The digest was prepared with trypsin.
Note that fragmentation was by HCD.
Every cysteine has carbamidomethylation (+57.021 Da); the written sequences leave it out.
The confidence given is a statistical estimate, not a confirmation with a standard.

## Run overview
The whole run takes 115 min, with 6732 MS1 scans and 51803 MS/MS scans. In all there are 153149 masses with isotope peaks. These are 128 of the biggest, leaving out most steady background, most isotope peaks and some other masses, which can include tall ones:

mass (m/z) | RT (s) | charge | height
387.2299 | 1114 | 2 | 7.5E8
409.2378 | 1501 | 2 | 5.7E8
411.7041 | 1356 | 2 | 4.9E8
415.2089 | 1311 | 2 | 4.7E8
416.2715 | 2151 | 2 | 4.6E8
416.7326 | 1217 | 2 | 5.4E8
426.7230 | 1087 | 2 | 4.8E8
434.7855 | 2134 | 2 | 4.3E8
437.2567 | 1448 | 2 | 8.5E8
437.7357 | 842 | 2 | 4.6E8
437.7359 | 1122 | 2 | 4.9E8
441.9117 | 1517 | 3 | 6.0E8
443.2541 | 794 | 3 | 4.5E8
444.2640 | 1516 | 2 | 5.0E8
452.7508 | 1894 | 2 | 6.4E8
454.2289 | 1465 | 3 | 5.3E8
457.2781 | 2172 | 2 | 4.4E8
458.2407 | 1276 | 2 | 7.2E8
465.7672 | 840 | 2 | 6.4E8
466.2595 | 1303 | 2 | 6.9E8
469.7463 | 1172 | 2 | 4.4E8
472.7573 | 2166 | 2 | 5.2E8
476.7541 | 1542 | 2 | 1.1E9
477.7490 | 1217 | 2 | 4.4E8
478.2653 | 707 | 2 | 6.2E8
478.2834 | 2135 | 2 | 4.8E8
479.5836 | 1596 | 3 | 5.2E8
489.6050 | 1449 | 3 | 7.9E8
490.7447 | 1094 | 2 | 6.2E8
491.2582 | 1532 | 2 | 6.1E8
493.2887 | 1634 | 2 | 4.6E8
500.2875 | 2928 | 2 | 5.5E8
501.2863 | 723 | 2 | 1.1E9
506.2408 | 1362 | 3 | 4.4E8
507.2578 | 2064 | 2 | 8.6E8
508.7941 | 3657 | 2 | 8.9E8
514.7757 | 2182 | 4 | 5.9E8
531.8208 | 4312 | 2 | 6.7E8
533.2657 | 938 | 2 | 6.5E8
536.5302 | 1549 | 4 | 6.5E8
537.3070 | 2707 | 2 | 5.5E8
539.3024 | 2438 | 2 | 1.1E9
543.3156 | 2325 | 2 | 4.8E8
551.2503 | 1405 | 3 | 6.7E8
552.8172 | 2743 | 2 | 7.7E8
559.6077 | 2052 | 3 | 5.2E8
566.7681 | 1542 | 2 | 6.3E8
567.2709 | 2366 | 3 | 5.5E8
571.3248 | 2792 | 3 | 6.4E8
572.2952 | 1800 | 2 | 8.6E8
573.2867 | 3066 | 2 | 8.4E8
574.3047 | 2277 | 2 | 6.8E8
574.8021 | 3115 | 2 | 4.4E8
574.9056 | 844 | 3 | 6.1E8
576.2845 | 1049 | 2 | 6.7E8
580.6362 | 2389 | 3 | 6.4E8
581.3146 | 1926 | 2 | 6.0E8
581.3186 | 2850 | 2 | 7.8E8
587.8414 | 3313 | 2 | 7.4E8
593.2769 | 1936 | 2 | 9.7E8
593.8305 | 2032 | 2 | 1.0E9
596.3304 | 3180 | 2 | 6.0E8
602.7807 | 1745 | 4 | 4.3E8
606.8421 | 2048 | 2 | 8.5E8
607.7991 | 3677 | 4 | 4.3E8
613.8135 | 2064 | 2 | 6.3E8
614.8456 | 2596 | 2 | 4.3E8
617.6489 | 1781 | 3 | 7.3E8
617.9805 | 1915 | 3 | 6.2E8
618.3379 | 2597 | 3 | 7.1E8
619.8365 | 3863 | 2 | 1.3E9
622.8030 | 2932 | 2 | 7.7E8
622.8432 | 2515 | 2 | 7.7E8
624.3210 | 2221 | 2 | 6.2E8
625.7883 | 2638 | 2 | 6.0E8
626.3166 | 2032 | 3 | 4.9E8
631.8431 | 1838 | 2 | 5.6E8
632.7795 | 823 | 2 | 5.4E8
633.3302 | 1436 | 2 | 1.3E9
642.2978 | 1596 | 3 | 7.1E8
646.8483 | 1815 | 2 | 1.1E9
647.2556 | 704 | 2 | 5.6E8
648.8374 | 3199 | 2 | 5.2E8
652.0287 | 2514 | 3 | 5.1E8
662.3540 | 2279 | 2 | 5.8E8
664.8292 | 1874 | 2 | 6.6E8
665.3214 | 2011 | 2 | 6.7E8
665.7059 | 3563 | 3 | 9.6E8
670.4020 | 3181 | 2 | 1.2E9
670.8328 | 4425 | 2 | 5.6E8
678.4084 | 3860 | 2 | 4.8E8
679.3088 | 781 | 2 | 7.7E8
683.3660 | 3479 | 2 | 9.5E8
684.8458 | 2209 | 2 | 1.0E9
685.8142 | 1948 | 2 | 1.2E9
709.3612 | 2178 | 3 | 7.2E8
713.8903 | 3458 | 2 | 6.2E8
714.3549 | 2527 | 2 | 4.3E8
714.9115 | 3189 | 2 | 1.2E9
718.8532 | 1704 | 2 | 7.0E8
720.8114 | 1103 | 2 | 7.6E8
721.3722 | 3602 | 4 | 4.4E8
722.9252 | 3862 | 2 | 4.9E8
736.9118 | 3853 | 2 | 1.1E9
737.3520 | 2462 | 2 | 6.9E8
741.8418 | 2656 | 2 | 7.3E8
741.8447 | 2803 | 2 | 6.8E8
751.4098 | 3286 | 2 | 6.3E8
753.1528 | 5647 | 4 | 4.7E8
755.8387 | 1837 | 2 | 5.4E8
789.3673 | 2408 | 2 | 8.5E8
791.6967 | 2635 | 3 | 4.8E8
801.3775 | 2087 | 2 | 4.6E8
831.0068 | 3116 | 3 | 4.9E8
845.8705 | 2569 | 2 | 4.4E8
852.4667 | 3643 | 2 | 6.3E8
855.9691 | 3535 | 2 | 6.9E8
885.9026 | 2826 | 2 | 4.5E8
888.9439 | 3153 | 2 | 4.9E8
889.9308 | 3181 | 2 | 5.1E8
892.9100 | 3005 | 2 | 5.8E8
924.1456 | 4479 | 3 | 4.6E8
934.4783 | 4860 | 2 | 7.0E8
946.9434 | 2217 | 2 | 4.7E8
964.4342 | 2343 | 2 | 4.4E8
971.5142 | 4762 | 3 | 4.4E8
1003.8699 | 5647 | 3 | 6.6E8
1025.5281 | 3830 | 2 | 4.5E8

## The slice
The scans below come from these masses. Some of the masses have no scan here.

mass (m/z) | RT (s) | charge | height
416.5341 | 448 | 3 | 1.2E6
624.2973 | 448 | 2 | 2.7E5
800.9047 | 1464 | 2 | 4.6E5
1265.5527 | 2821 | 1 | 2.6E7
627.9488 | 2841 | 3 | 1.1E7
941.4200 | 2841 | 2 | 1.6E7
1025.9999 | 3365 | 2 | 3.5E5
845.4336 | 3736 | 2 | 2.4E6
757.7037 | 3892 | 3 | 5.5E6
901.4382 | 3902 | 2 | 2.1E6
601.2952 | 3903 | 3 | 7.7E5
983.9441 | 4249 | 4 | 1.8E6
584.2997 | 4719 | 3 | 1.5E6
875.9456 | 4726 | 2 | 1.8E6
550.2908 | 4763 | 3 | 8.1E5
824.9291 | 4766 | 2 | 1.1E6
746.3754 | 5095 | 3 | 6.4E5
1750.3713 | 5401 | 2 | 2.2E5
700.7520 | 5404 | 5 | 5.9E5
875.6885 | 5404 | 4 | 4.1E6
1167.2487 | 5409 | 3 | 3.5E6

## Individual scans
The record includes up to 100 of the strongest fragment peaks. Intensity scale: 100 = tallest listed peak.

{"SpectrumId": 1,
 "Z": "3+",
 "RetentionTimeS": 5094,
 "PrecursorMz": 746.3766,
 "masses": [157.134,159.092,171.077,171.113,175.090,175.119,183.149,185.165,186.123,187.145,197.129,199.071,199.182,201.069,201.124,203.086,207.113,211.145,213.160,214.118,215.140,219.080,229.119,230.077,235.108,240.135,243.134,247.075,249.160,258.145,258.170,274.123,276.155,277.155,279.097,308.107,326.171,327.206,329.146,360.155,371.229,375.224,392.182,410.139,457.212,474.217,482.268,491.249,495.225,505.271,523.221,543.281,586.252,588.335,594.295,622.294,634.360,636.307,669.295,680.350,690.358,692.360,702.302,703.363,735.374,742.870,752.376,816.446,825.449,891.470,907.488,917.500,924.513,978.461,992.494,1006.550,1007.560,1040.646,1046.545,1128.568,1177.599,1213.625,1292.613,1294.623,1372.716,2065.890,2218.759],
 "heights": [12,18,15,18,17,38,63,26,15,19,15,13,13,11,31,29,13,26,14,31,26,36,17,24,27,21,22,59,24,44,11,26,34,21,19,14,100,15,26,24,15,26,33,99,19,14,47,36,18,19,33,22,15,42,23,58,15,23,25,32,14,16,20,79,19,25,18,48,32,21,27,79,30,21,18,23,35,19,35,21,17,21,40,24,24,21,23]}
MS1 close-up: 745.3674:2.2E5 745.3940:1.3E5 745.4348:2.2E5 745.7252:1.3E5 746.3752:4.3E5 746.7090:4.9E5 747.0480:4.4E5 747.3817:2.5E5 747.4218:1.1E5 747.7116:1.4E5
Ions assigned: a2 = 219.080 | b2 = 247.075 | y2-H2O = 258.145 | y2 = 276.155 | internal PID = 326.171 | internal DNV = 329.146 | y3 = 375.224 | internal DYI = 392.182 | b3 = 410.139 | internal PIDM = 457.212 | internal DYIV = 491.249 | a4 = 495.225 | b4 = 523.221 | internal PIDME = 586.252 | y5 = 588.335 | a5 = 594.295 | b5 = 622.294 | y6 = 703.363 | b6 = 735.374 | y13-H2O^2 = 742.870 | y7 = 816.446 | y8 = 917.500 | y9 = 1046.545 | y11 = 1292.613
Peptide candidates:
- MDYIVLPIDMETIDNVVEK	confident, 99%

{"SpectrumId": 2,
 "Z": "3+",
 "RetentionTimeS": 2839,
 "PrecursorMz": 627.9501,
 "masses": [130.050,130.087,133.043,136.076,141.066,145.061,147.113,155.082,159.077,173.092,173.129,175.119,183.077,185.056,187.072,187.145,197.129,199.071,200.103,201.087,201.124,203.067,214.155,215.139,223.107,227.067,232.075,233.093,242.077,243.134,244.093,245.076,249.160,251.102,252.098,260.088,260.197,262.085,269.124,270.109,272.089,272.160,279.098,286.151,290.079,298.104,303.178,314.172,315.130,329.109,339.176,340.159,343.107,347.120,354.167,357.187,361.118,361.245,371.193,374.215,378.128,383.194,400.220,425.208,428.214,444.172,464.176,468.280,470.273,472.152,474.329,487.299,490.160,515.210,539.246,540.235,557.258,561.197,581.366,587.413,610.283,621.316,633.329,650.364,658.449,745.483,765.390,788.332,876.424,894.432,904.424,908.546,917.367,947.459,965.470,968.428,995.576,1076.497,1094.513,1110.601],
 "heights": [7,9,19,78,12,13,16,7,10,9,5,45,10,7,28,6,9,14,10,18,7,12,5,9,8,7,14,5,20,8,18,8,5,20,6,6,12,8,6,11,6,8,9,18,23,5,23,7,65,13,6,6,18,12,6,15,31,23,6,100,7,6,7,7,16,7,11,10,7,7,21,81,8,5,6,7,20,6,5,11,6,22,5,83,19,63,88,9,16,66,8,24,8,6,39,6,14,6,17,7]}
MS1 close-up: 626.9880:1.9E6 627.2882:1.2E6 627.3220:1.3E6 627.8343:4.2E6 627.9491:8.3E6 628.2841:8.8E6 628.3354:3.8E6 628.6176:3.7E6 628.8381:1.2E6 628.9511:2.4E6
Ions assigned: imm C(cam) = 133.043 | imm Y = 136.076 | a2 = 159.077 | internal EA-CO = 173.092 | y1 = 175.119 | internal EA-H2O = 183.077 | b2 = 187.072 | internal AQ = 200.103 | internal EA = 201.087 | internal IE-CO = 215.139 | internal ED-H2O = 227.067 | internal AC = 232.075 | internal IE = 243.134 | internal DQ = 244.093 | internal ED = 245.076 | internal DY-CO = 251.102 | internal CE-CO = 262.085 | internal DY = 279.098 | y2-NH3 = 286.151 | internal CE = 290.079 | b3-NH3 = 298.104 | y2 = 303.178 | internal IEA = 314.172 | b3 = 315.130 | internal EAC-H2O = 343.107 | y3-NH3 = 357.187 | internal EAC = 361.118 | internal QIE = 371.193 | y3 = 374.215 | a4 = 400.220 | b4 = 428.214 | y4-NH3 = 470.273 | y4 = 487.299 | internal EACE = 490.160 | b5-H2O = 539.246 | b5-NH3 = 540.235 | b5 = 557.258 | b6-H2O = 610.283 | y5 = 650.364 | y6 = 765.390 | b7 = 788.332 | y7-H2O = 876.424 | y7 = 894.432 | b8 = 917.367 | y8-H2O = 947.459 | y8 = 965.470 | y9-H2O = 1076.497 | y9 = 1094.513
Peptide candidates:
- ADQIEACEAEDYLAQR	confident, 99%
Probable second peptide in the scan: GSDSYSAILTIK (2+), giving b2 = 145.061 | y1 = 147.113 | b3 = 260.088 | y2 = 260.197 | b4 = 347.120 | y3 = 361.245 | y4 = 474.329 | y5 = 587.413 | y6 = 658.449 | y7 = 745.483 | y8 = 908.546 | y9 = 995.576 | y10 = 1110.601

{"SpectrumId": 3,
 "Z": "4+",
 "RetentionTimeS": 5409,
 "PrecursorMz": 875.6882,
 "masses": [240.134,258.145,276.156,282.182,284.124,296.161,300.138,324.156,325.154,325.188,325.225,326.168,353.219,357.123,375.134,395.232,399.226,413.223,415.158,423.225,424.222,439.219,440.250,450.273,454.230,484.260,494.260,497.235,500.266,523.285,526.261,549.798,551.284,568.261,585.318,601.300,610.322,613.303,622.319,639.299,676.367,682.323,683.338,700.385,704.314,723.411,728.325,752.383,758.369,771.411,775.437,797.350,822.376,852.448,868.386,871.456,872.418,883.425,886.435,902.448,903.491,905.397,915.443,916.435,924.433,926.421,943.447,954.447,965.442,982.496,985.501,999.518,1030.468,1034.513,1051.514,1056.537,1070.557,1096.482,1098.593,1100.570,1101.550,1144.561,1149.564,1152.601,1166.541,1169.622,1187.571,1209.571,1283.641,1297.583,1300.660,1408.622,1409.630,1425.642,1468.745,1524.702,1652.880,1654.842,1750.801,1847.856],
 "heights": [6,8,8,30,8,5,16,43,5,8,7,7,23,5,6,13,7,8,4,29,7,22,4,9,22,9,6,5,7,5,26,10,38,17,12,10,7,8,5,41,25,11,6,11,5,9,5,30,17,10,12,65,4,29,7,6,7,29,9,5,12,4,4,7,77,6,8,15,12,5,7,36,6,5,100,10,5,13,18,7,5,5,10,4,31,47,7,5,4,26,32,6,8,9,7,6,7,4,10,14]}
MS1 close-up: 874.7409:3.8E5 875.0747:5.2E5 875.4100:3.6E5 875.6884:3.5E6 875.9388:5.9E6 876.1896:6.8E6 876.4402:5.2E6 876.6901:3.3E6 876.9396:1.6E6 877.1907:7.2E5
Ions assigned: y2-H2O = 258.145 | y2 = 276.156 | internal PAL = 282.182 | internal DPA = 284.124 | internal AMP = 300.138 | internal PPE = 324.156 | internal PNL = 325.188 | internal PALA = 353.219 | internal QMD = 375.134 | b4 = 399.226 | internal MPAL = 413.223 | internal PPEV = 423.225 | y3 = 439.219 | internal PALAP = 450.273 | internal PNLE = 454.230 | internal PAMIA = 484.260 | y9^2 = 526.261 | internal PPEVQ = 551.284 | y4 = 568.261 | internal PNLEF = 601.300 | b6 = 610.322 | internal PAMIAE = 613.303 | y5 = 639.299 | internal PPEVQM = 682.323 | y12-H2O^2 = 704.314 | b7 = 723.411 | y6 = 752.383 | b8 = 852.448 | y7 = 883.425 | y16^2 = 924.433 | b9-NH3 = 982.496 | b9 = 999.518 | y9 = 1051.514 | b10 = 1098.593 | b11-NH3 = 1152.601 | y10 = 1166.541 | b11 = 1169.622 | b12-NH3 = 1283.641 | y11 = 1297.583 | b12 = 1300.660 | y12-NH3 = 1408.622 | y12-NH3 13C = 1409.630 | y12 = 1425.642 | b14 = 1468.745 | y13 = 1524.702 | b16 = 1652.880 | y15 = 1750.801 | y16 = 1847.856
Peptide candidates:
- LLGDPNLEFVAMPALAPPEVQMDPAMIAEYEK	confident, 99%

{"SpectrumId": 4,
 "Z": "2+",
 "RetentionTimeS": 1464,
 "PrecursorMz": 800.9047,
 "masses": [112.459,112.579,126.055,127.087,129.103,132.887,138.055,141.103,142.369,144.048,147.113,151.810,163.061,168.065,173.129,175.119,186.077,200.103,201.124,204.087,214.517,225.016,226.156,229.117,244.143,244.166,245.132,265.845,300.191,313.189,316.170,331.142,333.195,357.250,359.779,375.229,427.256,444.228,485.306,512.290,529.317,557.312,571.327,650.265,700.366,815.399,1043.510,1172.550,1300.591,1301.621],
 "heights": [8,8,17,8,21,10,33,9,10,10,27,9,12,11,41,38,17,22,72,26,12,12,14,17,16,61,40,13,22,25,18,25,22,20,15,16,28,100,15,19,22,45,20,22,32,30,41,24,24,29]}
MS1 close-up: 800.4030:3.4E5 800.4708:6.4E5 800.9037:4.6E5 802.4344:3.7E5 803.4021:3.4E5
Ions assigned: y1-H2O = 129.103 | y1 = 147.113 | a2 = 173.129 | b2 = 201.124 | y2-H2O = 226.156 | y2 = 244.166 | b3 = 300.191 | y5 = 571.327 | y6 = 700.366 | y7 = 815.399 | y9 = 1043.510 | y11 = 1300.591
Peptide candidates:
- SLVEQEVDENGRPK with an M+1 precursor	probable, 95%

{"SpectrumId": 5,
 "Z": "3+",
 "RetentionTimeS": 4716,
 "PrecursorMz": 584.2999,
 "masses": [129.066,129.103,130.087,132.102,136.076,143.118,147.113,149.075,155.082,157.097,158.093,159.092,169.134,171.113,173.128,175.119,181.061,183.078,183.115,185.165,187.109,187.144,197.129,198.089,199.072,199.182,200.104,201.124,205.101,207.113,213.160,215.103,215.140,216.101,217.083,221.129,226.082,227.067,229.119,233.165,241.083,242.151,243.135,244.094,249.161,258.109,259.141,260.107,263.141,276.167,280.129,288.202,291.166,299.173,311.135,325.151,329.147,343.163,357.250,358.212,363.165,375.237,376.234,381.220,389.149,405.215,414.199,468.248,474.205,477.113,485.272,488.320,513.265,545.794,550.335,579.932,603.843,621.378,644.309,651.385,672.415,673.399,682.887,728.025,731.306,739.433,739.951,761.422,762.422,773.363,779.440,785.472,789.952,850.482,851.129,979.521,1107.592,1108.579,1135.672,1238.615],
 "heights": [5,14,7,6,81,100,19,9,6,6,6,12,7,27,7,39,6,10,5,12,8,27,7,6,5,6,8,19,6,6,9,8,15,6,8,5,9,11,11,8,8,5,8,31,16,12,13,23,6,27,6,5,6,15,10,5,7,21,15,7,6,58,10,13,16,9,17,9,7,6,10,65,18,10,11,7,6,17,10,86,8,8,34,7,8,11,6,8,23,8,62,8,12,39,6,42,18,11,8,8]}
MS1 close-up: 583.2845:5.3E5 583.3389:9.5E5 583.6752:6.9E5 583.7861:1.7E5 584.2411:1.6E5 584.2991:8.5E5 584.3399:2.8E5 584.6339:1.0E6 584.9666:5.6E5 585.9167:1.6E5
Ions assigned: imm Y = 136.076 | a2 = 143.118 | y1-NH3 = 158.093 | b2 = 171.113 | internal VT-CO = 173.128 | y1 = 175.119 | internal VT-H2O = 183.115 | internal LV-CO = 185.165 | internal DV-CO = 187.109 | internal AQ = 200.104 | internal VT = 201.124 | internal LV = 213.160 | internal DV = 215.103 | internal IQ = 242.151 | internal QD = 244.094 | internal QE = 258.109 | y2-NH3 = 259.141 | internal MQ = 260.107 | y2 = 276.167 | b3 = 299.173 | internal QEA-H2O = 311.135 | internal QEA = 329.147 | internal QDV = 343.163 | y3-NH3 = 358.212 | internal AQY = 363.165 | y3 = 375.237 | y6-H2O^2 = 381.220 | internal MQE = 389.149 | internal QYL = 405.215 | b4 = 414.199 | internal QDVM = 474.205 | a5 = 485.272 | y4 = 488.320 | b5 = 513.265 | b6 = 644.309 | y5 = 651.385 | y6-H2O = 761.422 | y6-NH3 = 762.422 | y6 = 779.440 | y7 = 850.482 | y8 = 979.521 | y9 = 1107.592 | y10 = 1238.615
Peptide candidates:
- GIQDVMQEAQYLVTR	confident, 99%

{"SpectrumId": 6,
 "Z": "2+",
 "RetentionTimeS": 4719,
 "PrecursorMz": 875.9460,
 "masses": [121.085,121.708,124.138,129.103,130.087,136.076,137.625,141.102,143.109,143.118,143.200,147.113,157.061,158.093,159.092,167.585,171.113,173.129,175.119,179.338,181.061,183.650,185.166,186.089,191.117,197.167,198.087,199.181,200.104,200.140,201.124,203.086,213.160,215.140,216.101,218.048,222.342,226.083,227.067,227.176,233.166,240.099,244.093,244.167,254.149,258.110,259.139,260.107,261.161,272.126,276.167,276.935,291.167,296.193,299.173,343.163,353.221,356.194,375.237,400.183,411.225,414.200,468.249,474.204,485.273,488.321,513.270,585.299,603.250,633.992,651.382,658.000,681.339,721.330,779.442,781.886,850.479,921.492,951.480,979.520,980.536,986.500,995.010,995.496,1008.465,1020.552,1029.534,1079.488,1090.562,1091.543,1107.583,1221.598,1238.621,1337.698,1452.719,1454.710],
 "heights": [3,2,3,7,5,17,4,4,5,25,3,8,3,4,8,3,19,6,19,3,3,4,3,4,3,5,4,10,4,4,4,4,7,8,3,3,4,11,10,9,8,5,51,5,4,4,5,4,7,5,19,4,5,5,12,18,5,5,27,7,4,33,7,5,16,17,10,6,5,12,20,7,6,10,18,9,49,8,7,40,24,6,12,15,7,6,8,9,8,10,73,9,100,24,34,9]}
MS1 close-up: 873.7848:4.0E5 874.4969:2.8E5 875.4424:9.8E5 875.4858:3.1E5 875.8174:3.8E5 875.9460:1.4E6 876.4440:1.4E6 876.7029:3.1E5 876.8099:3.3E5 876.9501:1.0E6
The same neutral mass as scan 5, at another charge and at about the same time. Recurring here: that scan's y3, y4, y5, y6, y7, y8, y9 and y10.
Ions assigned: imm Y = 136.076 | a2 = 143.118 | y1-NH3 = 158.093 | b2 = 171.113 | internal VT-CO = 173.129 | y1 = 175.119 | internal LV-CO = 185.166 | internal AQ = 200.104 | internal VT = 201.124 | internal LV = 213.160 | internal QE-H2O = 240.099 | internal QD = 244.093 | internal QE = 258.110 | y2-NH3 = 259.139 | internal MQ = 260.107 | y2 = 276.167 | b3 = 299.173 | internal QDV = 343.163 | y3 = 375.237 | b4 = 414.200 | internal QDVM = 474.204 | a5 = 485.273 | y4 = 488.321 | b5 = 513.270 | y5 = 651.382 | y6 = 779.442 | y13-H2O^2 = 781.886 | y7 = 850.479 | y8 = 979.520 | y9-NH3 = 1090.562 | y9 = 1107.583 | y10-NH3 = 1221.598 | y10 = 1238.621 | y11 = 1337.698 | y12 = 1452.719
Peptide candidates:
- GIQDVMQEAQYLVTR	confident, 99%

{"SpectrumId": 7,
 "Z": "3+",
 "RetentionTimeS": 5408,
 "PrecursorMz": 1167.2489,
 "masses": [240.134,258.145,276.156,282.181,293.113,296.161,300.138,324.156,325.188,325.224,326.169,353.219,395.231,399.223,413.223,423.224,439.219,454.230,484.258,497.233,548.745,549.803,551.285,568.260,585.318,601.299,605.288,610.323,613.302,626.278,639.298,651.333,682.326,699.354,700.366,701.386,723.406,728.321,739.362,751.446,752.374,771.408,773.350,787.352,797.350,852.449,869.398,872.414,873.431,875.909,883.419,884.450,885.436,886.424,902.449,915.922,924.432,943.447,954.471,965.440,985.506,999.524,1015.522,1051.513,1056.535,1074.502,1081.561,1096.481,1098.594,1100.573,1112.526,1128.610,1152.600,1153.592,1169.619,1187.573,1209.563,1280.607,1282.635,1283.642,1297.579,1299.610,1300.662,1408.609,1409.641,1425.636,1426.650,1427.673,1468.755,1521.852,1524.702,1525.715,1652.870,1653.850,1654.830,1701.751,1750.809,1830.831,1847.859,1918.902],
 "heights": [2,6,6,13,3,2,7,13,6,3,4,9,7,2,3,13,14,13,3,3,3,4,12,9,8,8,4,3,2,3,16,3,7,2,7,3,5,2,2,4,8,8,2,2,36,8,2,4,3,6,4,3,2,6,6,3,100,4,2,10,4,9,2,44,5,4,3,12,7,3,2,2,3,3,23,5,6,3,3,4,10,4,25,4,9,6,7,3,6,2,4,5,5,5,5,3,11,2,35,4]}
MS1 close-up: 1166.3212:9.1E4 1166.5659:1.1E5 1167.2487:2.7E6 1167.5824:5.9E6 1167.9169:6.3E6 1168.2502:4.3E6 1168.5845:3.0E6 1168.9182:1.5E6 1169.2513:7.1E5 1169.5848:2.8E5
The same neutral mass as scan 3, in a different charge state and at about the same time. The peaks in common include scan 3's y7, y9, y11, y12, y13, y15, y16 and y16^2.
Ions assigned: y2-H2O = 258.145 | y2 = 276.156 | internal PAL = 282.181 | internal EY = 293.113 | internal AMP = 300.138 | internal PPE = 324.156 | internal PNL = 325.188 | internal PEV = 326.169 | internal PALA = 353.219 | b4 = 399.223 | internal MPAL = 413.223 | internal PPEV = 423.224 | y3 = 439.219 | internal PNLE = 454.230 | internal PAMIA = 484.258 | internal PPEVQ = 551.285 | y4 = 568.260 | internal PNLEF = 601.299 | b6 = 610.323 | internal PAMIAE = 613.302 | y5 = 639.298 | internal PPEVQM = 682.326 | internal PNLEFV = 700.366 | b7 = 723.406 | y6 = 752.374 | b8 = 852.449 | y15^2 = 875.909 | y7 = 883.419 | y16-NH3^2 = 915.922 | y16^2 = 924.432 | y8 = 954.471 | b9 = 999.524 | y9 = 1051.513 | b10-NH3 = 1081.561 | b10 = 1098.594 | b11-NH3 = 1152.600 | b11 = 1169.619 | b12-H2O = 1282.635 | b12-NH3 = 1283.642 | y11 = 1297.579 | b12 = 1300.662 | y12-NH3 = 1408.609 | y12 = 1425.636 | y12 13C = 1426.650 | b14 = 1468.755 | y13 = 1524.702 | y13 13C = 1525.715 | b16 = 1652.870 | y15 = 1750.809 | y16-NH3 = 1830.831 | y16 = 1847.859 | y17 = 1918.902
Peptide candidates:
- LLGDPNLEFVAMPALAPPEVQMDPAMIAEYEK	confident, 99%

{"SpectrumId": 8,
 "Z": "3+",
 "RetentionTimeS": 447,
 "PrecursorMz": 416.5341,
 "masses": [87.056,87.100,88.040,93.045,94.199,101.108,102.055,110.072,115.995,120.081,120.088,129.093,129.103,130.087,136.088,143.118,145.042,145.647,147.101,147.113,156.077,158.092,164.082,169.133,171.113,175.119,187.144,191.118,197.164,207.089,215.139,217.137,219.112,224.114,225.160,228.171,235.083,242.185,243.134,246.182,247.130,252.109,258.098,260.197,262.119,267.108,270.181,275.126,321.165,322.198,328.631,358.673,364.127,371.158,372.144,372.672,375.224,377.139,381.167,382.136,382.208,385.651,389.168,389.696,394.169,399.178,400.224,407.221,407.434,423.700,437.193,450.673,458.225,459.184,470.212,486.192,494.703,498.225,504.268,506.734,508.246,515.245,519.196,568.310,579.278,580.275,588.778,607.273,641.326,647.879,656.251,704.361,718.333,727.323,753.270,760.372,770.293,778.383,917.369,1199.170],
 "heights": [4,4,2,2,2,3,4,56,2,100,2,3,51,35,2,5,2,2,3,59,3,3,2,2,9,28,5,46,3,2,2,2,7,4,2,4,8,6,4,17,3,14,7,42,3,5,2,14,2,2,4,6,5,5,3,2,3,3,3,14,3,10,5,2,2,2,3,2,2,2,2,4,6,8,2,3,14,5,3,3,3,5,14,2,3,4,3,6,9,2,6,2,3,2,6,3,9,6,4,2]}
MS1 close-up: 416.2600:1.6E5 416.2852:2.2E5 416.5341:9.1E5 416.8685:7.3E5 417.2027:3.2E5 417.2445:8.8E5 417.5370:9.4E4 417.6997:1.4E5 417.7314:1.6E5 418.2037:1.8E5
Ions assigned: imm N = 87.056 | imm D = 88.040 | imm K = 101.108 | imm E = 102.055 | imm H = 110.072 | imm F = 120.081 | y1-H2O = 129.103 | y1-NH3 = 130.087 | y1 = 147.113 | a2 = 191.118 | b2 = 219.112 | internal NH-CO = 224.114 | y2-H2O = 242.185 | internal HH-CO = 247.130 | internal NH = 252.109 | y2 = 260.197 | internal FN = 262.119 | internal HE = 267.108 | internal HH = 275.126 | y5^2 = 321.165 | internal HED-H2O = 364.127 | b6^2 = 372.672 | y3 = 375.224 | internal HED = 382.136 | internal NHH = 389.168 | y6^2 = 389.696 | internal FNH = 399.178 | b7^2 = 437.193 | y7^2 = 458.225 | b4 = 470.212 | b8-NH3^2 = 486.192 | b8^2 = 494.703 | y4 = 504.268 | y8-NH3^2 = 506.734 | y8^2 = 515.245 | internal HHED = 519.196 | a5 = 579.278 | y9-NH3^2 = 580.275 | y9^2 = 588.778 | b5 = 607.273 | y5 = 641.326 | y6-H2O = 760.372 | y6 = 778.383
Peptide candidates:
- AFNHHHEDLK	probable, 90%

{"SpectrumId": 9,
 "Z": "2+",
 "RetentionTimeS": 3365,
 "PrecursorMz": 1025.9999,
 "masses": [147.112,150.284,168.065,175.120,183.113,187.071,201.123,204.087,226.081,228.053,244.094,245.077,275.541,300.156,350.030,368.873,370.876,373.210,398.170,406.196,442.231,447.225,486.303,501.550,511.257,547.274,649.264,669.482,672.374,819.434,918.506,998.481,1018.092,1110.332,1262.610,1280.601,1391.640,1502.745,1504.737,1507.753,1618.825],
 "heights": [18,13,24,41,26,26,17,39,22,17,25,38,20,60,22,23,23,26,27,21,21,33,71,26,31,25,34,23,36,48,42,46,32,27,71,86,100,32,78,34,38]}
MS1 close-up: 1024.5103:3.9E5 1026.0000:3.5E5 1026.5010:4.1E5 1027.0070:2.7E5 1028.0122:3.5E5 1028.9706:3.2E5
Ions assigned: y1 = 175.120 | b3-H2O = 244.094 | internal STAL = 373.210 | y4 = 486.303 | b6 = 547.274 | y6 = 672.374 | y7 = 819.434 | y8 = 918.506 | y11 = 1262.610 | y12 = 1391.640 | y13 = 1504.737
Peptide candidates:
- SSSTALIEDNDVFGEPTIR	probable, 90%

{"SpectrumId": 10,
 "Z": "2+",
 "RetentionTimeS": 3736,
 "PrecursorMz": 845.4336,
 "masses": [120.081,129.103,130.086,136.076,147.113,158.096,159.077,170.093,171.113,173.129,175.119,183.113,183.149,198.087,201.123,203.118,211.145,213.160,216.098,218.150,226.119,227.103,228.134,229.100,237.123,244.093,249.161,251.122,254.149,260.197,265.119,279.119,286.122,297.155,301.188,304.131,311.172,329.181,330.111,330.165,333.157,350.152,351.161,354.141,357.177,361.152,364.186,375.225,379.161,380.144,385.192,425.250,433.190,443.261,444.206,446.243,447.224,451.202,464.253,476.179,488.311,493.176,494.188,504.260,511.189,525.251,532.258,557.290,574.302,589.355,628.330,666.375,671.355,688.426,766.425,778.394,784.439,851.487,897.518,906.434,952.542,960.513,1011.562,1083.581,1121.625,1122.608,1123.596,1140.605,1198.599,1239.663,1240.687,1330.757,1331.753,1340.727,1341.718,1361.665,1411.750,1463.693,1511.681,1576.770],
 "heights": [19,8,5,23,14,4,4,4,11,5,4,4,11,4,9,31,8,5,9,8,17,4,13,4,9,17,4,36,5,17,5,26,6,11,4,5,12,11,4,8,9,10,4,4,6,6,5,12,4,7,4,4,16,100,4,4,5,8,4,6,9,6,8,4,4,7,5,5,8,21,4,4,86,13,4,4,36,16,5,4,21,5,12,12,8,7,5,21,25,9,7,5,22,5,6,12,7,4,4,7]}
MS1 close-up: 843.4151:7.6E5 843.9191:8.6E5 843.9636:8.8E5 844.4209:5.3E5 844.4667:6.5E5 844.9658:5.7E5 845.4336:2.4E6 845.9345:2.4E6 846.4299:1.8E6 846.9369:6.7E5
Ions assigned: imm F = 120.081 | y1-H2O = 129.103 | y1-NH3 = 130.086 | y1 = 147.113 | internal LP-CO = 183.149 | y2-NH3 = 201.123 | internal LP = 211.145 | internal EN-CO = 216.098 | y2 = 218.150 | internal PQ = 226.119 | internal PM = 229.100 | internal EN = 244.093 | a2 = 251.122 | b2 = 279.119 | internal MAT-H2O = 286.122 | internal PQA = 297.155 | internal MAT = 304.131 | y3-NH3 = 329.181 | internal TVE = 330.165 | b3 = 350.152 | internal ENI = 357.177 | y4-H2O = 425.250 | b4-H2O = 433.190 | y4 = 443.261 | internal TVEN = 444.206 | b4 = 451.202 | internal PMPQA = 525.251 | b5-H2O = 532.258 | y5 = 574.302 | y6 = 671.355 | y7 = 784.439 | y8 = 897.518 | b8 = 906.434 | y9 = 1011.562 | y10-H2O = 1122.608 | y10 = 1140.605 | y11 = 1239.663 | y12 = 1340.727 | y13 = 1411.750
Peptide candidates:
- FMATVENILPMPQAK	probable, 90%
Probable second peptide in the scan: IGGTYDMTYVTLDIK (2+), giving b2 = 171.113 | b3 = 228.134 | y2 = 260.197 | y3 = 375.225 | y4 = 488.311 | y5 = 589.355 | y6 = 688.426 | y7 = 851.487 | y9 = 1083.581 | y10 = 1198.599 | y11 = 1361.665

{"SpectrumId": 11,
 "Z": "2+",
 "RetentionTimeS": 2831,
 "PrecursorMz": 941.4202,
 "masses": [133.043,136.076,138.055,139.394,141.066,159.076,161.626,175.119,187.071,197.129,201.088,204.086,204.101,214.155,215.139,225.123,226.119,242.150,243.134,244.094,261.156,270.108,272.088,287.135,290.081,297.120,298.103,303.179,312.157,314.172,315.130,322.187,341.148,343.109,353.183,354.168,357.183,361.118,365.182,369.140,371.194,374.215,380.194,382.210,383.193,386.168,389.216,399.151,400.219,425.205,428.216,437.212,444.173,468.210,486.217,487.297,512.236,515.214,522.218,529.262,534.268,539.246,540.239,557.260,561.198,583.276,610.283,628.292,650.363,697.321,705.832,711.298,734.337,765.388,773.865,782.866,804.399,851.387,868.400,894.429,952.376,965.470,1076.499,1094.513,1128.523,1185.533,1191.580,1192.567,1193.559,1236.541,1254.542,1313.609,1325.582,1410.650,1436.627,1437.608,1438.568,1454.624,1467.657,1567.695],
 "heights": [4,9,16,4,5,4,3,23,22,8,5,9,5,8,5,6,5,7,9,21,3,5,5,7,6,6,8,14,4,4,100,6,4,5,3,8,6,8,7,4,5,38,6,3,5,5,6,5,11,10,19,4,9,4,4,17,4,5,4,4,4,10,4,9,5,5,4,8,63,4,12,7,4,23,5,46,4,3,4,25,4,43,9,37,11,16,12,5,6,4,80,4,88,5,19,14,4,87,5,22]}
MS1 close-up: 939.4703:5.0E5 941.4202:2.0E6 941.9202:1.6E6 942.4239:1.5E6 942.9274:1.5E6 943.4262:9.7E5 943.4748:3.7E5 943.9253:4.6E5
The same neutral mass as scan 2, at another charge and at about the same time. Shared peaks include scan 2's y2, y3, y4, y5, y6, y7, y8 and y9.
Ions assigned: imm C(cam) = 133.043 | imm Y = 136.076 | a2 = 159.076 | y1 = 175.119 | b2 = 187.071 | internal EA = 201.088 | internal QI-CO = 214.155 | internal IE-CO = 215.139 | internal IE-H2O = 225.123 | internal QI = 242.150 | internal IE = 243.134 | internal DQ = 244.094 | a3 = 287.135 | internal CE = 290.081 | b3-H2O = 297.120 | b3-NH3 = 298.103 | y2 = 303.179 | internal IEA = 314.172 | b3 = 315.130 | internal EAC-H2O = 343.109 | internal QIE-H2O = 353.183 | internal EAC = 361.118 | internal QIE = 371.194 | y3 = 374.215 | a4 = 400.219 | b4 = 428.216 | internal DQIE = 486.217 | y4 = 487.297 | a5 = 529.262 | b5-H2O = 539.246 | b5 = 557.260 | b6-H2O = 610.283 | b6 = 628.292 | y5 = 650.363 | y6 = 765.388 | y7 = 894.429 | y8 = 965.470 | y9-H2O = 1076.499 | y9 = 1094.513 | y10-H2O = 1236.541 | y10 = 1254.542 | y11 = 1325.582 | y12-NH3 = 1437.608 | y12 = 1454.624 | y13 = 1567.695
Peptide candidates:
- ADQIEACEAEDYLAQR	confident, 99%

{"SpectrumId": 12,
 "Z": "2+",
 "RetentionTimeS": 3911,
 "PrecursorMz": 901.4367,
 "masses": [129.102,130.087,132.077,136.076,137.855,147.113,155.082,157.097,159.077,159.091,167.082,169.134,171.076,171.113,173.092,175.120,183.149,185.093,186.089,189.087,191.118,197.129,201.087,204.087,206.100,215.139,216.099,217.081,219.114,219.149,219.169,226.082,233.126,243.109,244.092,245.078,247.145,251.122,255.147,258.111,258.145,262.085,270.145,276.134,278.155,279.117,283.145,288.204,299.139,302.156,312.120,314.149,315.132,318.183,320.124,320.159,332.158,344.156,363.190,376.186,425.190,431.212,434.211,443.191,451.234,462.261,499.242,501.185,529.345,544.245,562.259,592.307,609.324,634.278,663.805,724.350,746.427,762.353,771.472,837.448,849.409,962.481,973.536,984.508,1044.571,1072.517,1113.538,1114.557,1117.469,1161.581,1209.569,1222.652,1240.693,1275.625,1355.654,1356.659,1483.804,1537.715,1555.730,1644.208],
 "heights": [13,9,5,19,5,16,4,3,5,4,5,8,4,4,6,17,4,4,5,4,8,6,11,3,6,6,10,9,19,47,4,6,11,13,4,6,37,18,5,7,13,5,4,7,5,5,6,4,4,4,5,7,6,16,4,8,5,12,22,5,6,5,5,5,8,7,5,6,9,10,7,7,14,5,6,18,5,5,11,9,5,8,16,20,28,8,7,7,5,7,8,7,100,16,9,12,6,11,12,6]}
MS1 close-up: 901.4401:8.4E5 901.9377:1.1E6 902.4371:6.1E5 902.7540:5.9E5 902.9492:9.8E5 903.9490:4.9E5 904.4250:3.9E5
Ions assigned: y1-H2O = 129.102 | y1-NH3 = 130.087 | y1 = 147.113 | a2 = 219.149 | b2 = 247.145 | y2-H2O = 258.145 | internal AEN = 315.132 | b3 = 318.183 | y3 = 363.190 | internal FLD = 376.186 | internal AENQ = 443.191 | y4 = 462.261 | b5-NH3 = 544.245 | y5-NH3 = 592.307 | y5 = 609.324 | y6 = 724.350 | y7 = 837.448 | y8 = 984.508 | y9 = 1113.538 | y11 = 1355.654 | y11 13C = 1356.659 | y13-H2O = 1537.715 | y13 = 1555.730
Peptide candidates:
- FVAENQEFLDFVSEK	confident, 99%

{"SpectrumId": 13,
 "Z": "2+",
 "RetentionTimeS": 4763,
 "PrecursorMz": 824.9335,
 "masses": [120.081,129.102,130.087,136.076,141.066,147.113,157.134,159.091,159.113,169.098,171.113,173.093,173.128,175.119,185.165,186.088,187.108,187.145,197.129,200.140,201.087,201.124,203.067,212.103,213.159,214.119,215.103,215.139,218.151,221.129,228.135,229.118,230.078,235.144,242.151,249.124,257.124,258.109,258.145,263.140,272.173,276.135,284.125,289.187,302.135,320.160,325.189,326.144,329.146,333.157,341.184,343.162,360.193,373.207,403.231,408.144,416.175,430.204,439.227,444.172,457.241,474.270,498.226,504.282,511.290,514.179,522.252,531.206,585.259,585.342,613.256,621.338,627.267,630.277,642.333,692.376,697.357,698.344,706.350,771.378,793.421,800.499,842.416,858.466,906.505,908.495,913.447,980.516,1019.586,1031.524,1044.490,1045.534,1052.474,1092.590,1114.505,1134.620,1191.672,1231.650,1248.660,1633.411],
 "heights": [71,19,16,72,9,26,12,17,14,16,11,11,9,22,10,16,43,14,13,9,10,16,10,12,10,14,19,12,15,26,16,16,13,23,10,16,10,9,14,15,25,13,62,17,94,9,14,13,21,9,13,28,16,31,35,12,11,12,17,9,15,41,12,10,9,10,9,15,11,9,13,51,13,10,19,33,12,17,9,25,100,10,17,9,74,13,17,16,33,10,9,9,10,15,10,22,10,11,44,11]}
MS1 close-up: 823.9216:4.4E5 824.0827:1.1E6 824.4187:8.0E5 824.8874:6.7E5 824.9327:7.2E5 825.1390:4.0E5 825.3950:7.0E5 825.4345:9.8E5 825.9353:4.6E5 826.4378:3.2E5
Ions assigned: imm F = 120.081 | y1-H2O = 129.102 | y1-NH3 = 130.087 | y1 = 147.113 | a2 = 159.113 | b2-H2O = 169.098 | internal TA = 173.093 | internal AN = 186.088 | b2 = 187.108 | internal LT-CO = 187.145 | internal LT-H2O = 197.129 | y2-H2O = 200.140 | y2-NH3 = 201.124 | internal SD = 203.067 | internal VN = 214.119 | internal DV = 215.103 | internal LT = 215.139 | y2 = 218.151 | internal DL = 229.118 | internal ND = 230.078 | internal ANA = 257.124 | b3-H2O = 284.125 | y3 = 289.187 | b3 = 302.135 | internal TAF = 320.160 | internal DVN = 329.146 | internal FAN = 333.157 | internal NDL = 343.162 | y4 = 403.231 | internal SDVN = 416.175 | internal DVND = 444.172 | y5-NH3 = 457.241 | y5 = 474.270 | b5-NH3 = 498.226 | b6-NH3 = 613.256 | y6 = 621.338 | b6 = 630.277 | y7 = 692.376 | y8 = 793.421 | y9 = 906.505 | y10 = 1019.586 | y11 = 1134.620 | y12-NH3 = 1231.650 | y12 = 1248.660
Peptide candidates:
- VSDVNDLLTAFANAAK	confident, 99%

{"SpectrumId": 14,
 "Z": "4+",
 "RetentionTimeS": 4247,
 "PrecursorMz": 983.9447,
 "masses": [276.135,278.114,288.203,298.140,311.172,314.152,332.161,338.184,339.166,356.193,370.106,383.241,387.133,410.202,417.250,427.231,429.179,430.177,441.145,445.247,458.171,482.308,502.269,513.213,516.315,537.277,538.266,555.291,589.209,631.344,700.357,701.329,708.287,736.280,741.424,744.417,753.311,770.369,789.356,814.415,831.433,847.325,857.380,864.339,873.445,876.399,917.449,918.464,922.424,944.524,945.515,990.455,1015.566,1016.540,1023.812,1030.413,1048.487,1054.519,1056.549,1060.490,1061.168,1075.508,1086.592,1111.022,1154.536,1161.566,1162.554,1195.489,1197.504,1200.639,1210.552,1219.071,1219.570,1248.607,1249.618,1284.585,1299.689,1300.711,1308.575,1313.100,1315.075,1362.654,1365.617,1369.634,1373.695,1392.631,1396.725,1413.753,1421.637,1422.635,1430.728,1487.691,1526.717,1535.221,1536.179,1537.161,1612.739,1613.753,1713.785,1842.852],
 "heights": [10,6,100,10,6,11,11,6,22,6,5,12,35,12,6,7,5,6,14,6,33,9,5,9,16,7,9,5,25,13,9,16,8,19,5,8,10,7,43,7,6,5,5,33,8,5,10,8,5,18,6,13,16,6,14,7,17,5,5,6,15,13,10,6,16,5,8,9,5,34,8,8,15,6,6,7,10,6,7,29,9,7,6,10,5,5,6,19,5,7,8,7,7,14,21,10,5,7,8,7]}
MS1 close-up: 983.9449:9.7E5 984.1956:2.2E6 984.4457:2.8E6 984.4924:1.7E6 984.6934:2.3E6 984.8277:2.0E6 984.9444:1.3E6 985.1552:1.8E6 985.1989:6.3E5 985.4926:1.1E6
Ions assigned: internal FQ = 276.135 | internal YN = 278.114 | y2 = 288.203 | internal PEA = 298.140 | internal PSF-H2O = 314.152 | internal PSF = 332.161 | b3 = 387.133 | internal PEAM = 429.179 | a4 = 430.177 | internal PSFL = 445.247 | b4 = 458.171 | internal PSFLG = 502.269 | y4 = 516.315 | b5 = 589.209 | a6 = 708.287 | b6 = 736.280 | b7-NH3 = 847.325 | b7 = 864.339 | y16^2 = 990.455 | y27^3 = 1023.812 | b9-H2O = 1030.413 | y8 = 1048.487 | y18^2 = 1075.508 | y19^2 = 1111.022 | y20^2 = 1154.536 | y9 = 1161.566 | b10 = 1195.489 | y21-NH3^2 = 1210.552 | y21^2 = 1219.071 | y21^2 13C = 1219.570 | y10 = 1248.607 | y10 13C = 1249.618 | y22^2 = 1284.585 | b11 = 1308.575 | y23^2 = 1313.100 | y11 = 1362.654 | b12 = 1365.617 | y24^2 = 1369.634 | y27-NH3^2 = 1526.717 | y27^2 = 1535.221 | y13 = 1612.739 | y13 13C = 1613.753 | y14 = 1713.785 | y15 = 1842.852
Peptide candidates:
- CPEAMFQPSFLGMESAGIHETSYNSIM(ox)KCD(-h2o)IDIR	likely, 65%

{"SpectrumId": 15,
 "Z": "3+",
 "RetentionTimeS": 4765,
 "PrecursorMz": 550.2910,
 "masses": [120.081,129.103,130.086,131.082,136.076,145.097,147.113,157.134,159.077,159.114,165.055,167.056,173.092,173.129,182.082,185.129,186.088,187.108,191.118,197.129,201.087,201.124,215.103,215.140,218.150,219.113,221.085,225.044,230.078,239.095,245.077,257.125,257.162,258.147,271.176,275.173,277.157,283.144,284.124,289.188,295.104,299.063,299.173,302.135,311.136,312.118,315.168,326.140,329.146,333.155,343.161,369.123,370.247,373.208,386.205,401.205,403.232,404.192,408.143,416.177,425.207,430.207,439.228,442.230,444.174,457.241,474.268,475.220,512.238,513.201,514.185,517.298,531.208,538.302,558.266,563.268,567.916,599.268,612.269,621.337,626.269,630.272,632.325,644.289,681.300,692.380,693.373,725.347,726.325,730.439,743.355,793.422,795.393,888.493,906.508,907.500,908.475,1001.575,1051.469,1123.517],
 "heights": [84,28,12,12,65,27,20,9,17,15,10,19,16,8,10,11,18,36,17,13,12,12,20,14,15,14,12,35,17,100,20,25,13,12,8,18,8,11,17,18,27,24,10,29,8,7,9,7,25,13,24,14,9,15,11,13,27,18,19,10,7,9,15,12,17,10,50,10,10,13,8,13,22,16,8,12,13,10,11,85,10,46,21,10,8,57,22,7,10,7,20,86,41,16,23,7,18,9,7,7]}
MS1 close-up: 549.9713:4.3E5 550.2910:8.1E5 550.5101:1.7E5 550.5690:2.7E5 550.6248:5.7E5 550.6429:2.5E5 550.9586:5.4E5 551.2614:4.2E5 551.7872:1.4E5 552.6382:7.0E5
The same neutral mass as scan 13, at another charge and at about the same time. Shared peaks include that scan's y2, y3, y4, y5, y6, y7, y8 and y9.
Ions assigned: imm F = 120.081 | y1-H2O = 129.103 | y1-NH3 = 130.086 | y3^2 = 145.097 | y1 = 147.113 | a2 = 159.114 | b2 = 187.108 | y2-NH3 = 201.124 | y2 = 218.150 | internal ANA = 257.125 | y3-H2O = 271.176 | b3-H2O = 284.124 | y3 = 289.188 | b3 = 302.135 | internal DVN = 329.146 | internal FAN = 333.155 | internal NDL = 343.161 | a4 = 373.208 | y4-NH3 = 386.205 | b4 = 401.205 | y4 = 403.232 | internal AFAN = 404.192 | internal SDVN = 416.177 | internal VNDL = 442.230 | internal DVND = 444.174 | y5-NH3 = 457.241 | y5 = 474.268 | b6-H2O = 612.269 | y6 = 621.337 | b6 = 630.272 | y7 = 692.380 | b7-H2O = 725.347 | b7-NH3 = 726.325 | b7 = 743.355 | y8 = 793.422 | y9-H2O = 888.493 | y9 = 906.508 | y10-H2O = 1001.575
Peptide candidates:
- VSDVNDLLTAFANAAK	confident, 99%

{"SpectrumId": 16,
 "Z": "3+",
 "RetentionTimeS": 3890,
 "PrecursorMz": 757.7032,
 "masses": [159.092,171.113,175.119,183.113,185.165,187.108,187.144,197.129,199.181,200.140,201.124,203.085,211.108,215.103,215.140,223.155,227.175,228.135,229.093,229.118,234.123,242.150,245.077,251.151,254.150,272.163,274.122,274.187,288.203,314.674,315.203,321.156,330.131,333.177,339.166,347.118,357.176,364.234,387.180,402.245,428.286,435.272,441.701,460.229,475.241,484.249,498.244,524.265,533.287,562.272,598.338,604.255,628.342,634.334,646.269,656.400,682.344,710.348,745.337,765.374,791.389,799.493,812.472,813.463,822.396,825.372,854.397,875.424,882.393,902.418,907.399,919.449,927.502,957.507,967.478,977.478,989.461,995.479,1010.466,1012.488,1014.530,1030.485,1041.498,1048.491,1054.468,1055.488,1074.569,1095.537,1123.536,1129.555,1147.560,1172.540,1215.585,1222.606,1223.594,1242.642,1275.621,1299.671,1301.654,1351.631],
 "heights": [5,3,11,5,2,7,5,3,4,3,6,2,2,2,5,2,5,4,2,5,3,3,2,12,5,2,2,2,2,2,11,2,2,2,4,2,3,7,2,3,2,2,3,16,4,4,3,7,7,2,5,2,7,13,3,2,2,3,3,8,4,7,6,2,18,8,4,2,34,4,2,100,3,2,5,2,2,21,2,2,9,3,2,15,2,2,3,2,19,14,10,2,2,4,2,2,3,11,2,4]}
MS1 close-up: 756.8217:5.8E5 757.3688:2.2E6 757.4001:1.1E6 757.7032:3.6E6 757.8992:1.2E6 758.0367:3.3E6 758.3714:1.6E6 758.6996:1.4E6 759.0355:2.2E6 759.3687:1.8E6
Ions assigned: imm W = 159.092 | internal GI = 171.113 | y1 = 175.119 | internal QV-CO = 200.140 | internal VE-CO = 201.124 | internal VE-H2O = 211.108 | a2 = 223.155 | internal QV = 228.135 | internal VE = 229.118 | internal IQ = 242.150 | b2 = 251.151 | internal LC = 274.122 | y2 = 274.187 | internal QVE-H2O = 339.166 | internal CW = 347.118 | internal QVE = 357.176 | b3 = 364.234 | y3 = 402.245 | b7^2 = 441.701 | y8^2 = 460.229 | b8^2 = 498.244 | b4 = 524.265 | y4 = 533.287 | b9^2 = 562.272 | y5 = 634.334 | internal PGMTMQ = 646.269 | b5 = 710.348 | y6 = 765.374 | y7 = 822.396 | b6 = 825.372 | a7 = 854.397 | b7 = 882.393 | y8-NH3 = 902.418 | y8 = 919.449 | a8 = 967.478 | b8 = 995.479 | y9-H2O = 1030.485 | y9 = 1048.491 | a9 = 1095.537 | b9 = 1123.536 | y10-H2O = 1129.555 | y10 = 1147.560 | b10 = 1222.606 | y11 = 1275.621
Peptide candidates:
- LHLCWDGIQVEPGMTMQVR with an M+1 precursor	confident, 99%

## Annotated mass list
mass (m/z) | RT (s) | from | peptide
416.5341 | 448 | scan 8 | AFNHHHEDLK
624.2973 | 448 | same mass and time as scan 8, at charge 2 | AFNHHHEDLK
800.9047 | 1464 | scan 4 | SLVEQEVDENGRPK with an M+1 precursor
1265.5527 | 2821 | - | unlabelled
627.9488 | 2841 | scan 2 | ADQIEACEAEDYLAQR
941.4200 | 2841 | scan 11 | ADQIEACEAEDYLAQR
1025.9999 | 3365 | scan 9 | SSSTALIEDNDVFGEPTIR
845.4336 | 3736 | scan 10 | FMATVENILPMPQAK
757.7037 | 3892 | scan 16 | LHLCWDGIQVEPGMTMQVR with an M+1 precursor
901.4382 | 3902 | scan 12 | FVAENQEFLDFVSEK
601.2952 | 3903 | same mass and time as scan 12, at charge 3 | FVAENQEFLDFVSEK
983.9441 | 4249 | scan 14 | CPEAMFQPSFLGMESAGIHETSYNSIM(ox)KCD(-h2o)IDIR (uncertain)
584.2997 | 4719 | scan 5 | GIQDVMQEAQYLVTR
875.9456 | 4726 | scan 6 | GIQDVMQEAQYLVTR
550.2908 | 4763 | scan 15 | VSDVNDLLTAFANAAK
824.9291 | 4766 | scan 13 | VSDVNDLLTAFANAAK
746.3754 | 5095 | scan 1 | MDYIVLPIDMETIDNVVEK
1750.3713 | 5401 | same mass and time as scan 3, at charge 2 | LLGDPNLEFVAMPALAPPEVQMDPAMIAEYEK
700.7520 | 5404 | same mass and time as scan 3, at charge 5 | LLGDPNLEFVAMPALAPPEVQMDPAMIAEYEK
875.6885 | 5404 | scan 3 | LLGDPNLEFVAMPALAPPEVQMDPAMIAEYEK
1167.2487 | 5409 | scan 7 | LLGDPNLEFVAMPALAPPEVQMDPAMIAEYEK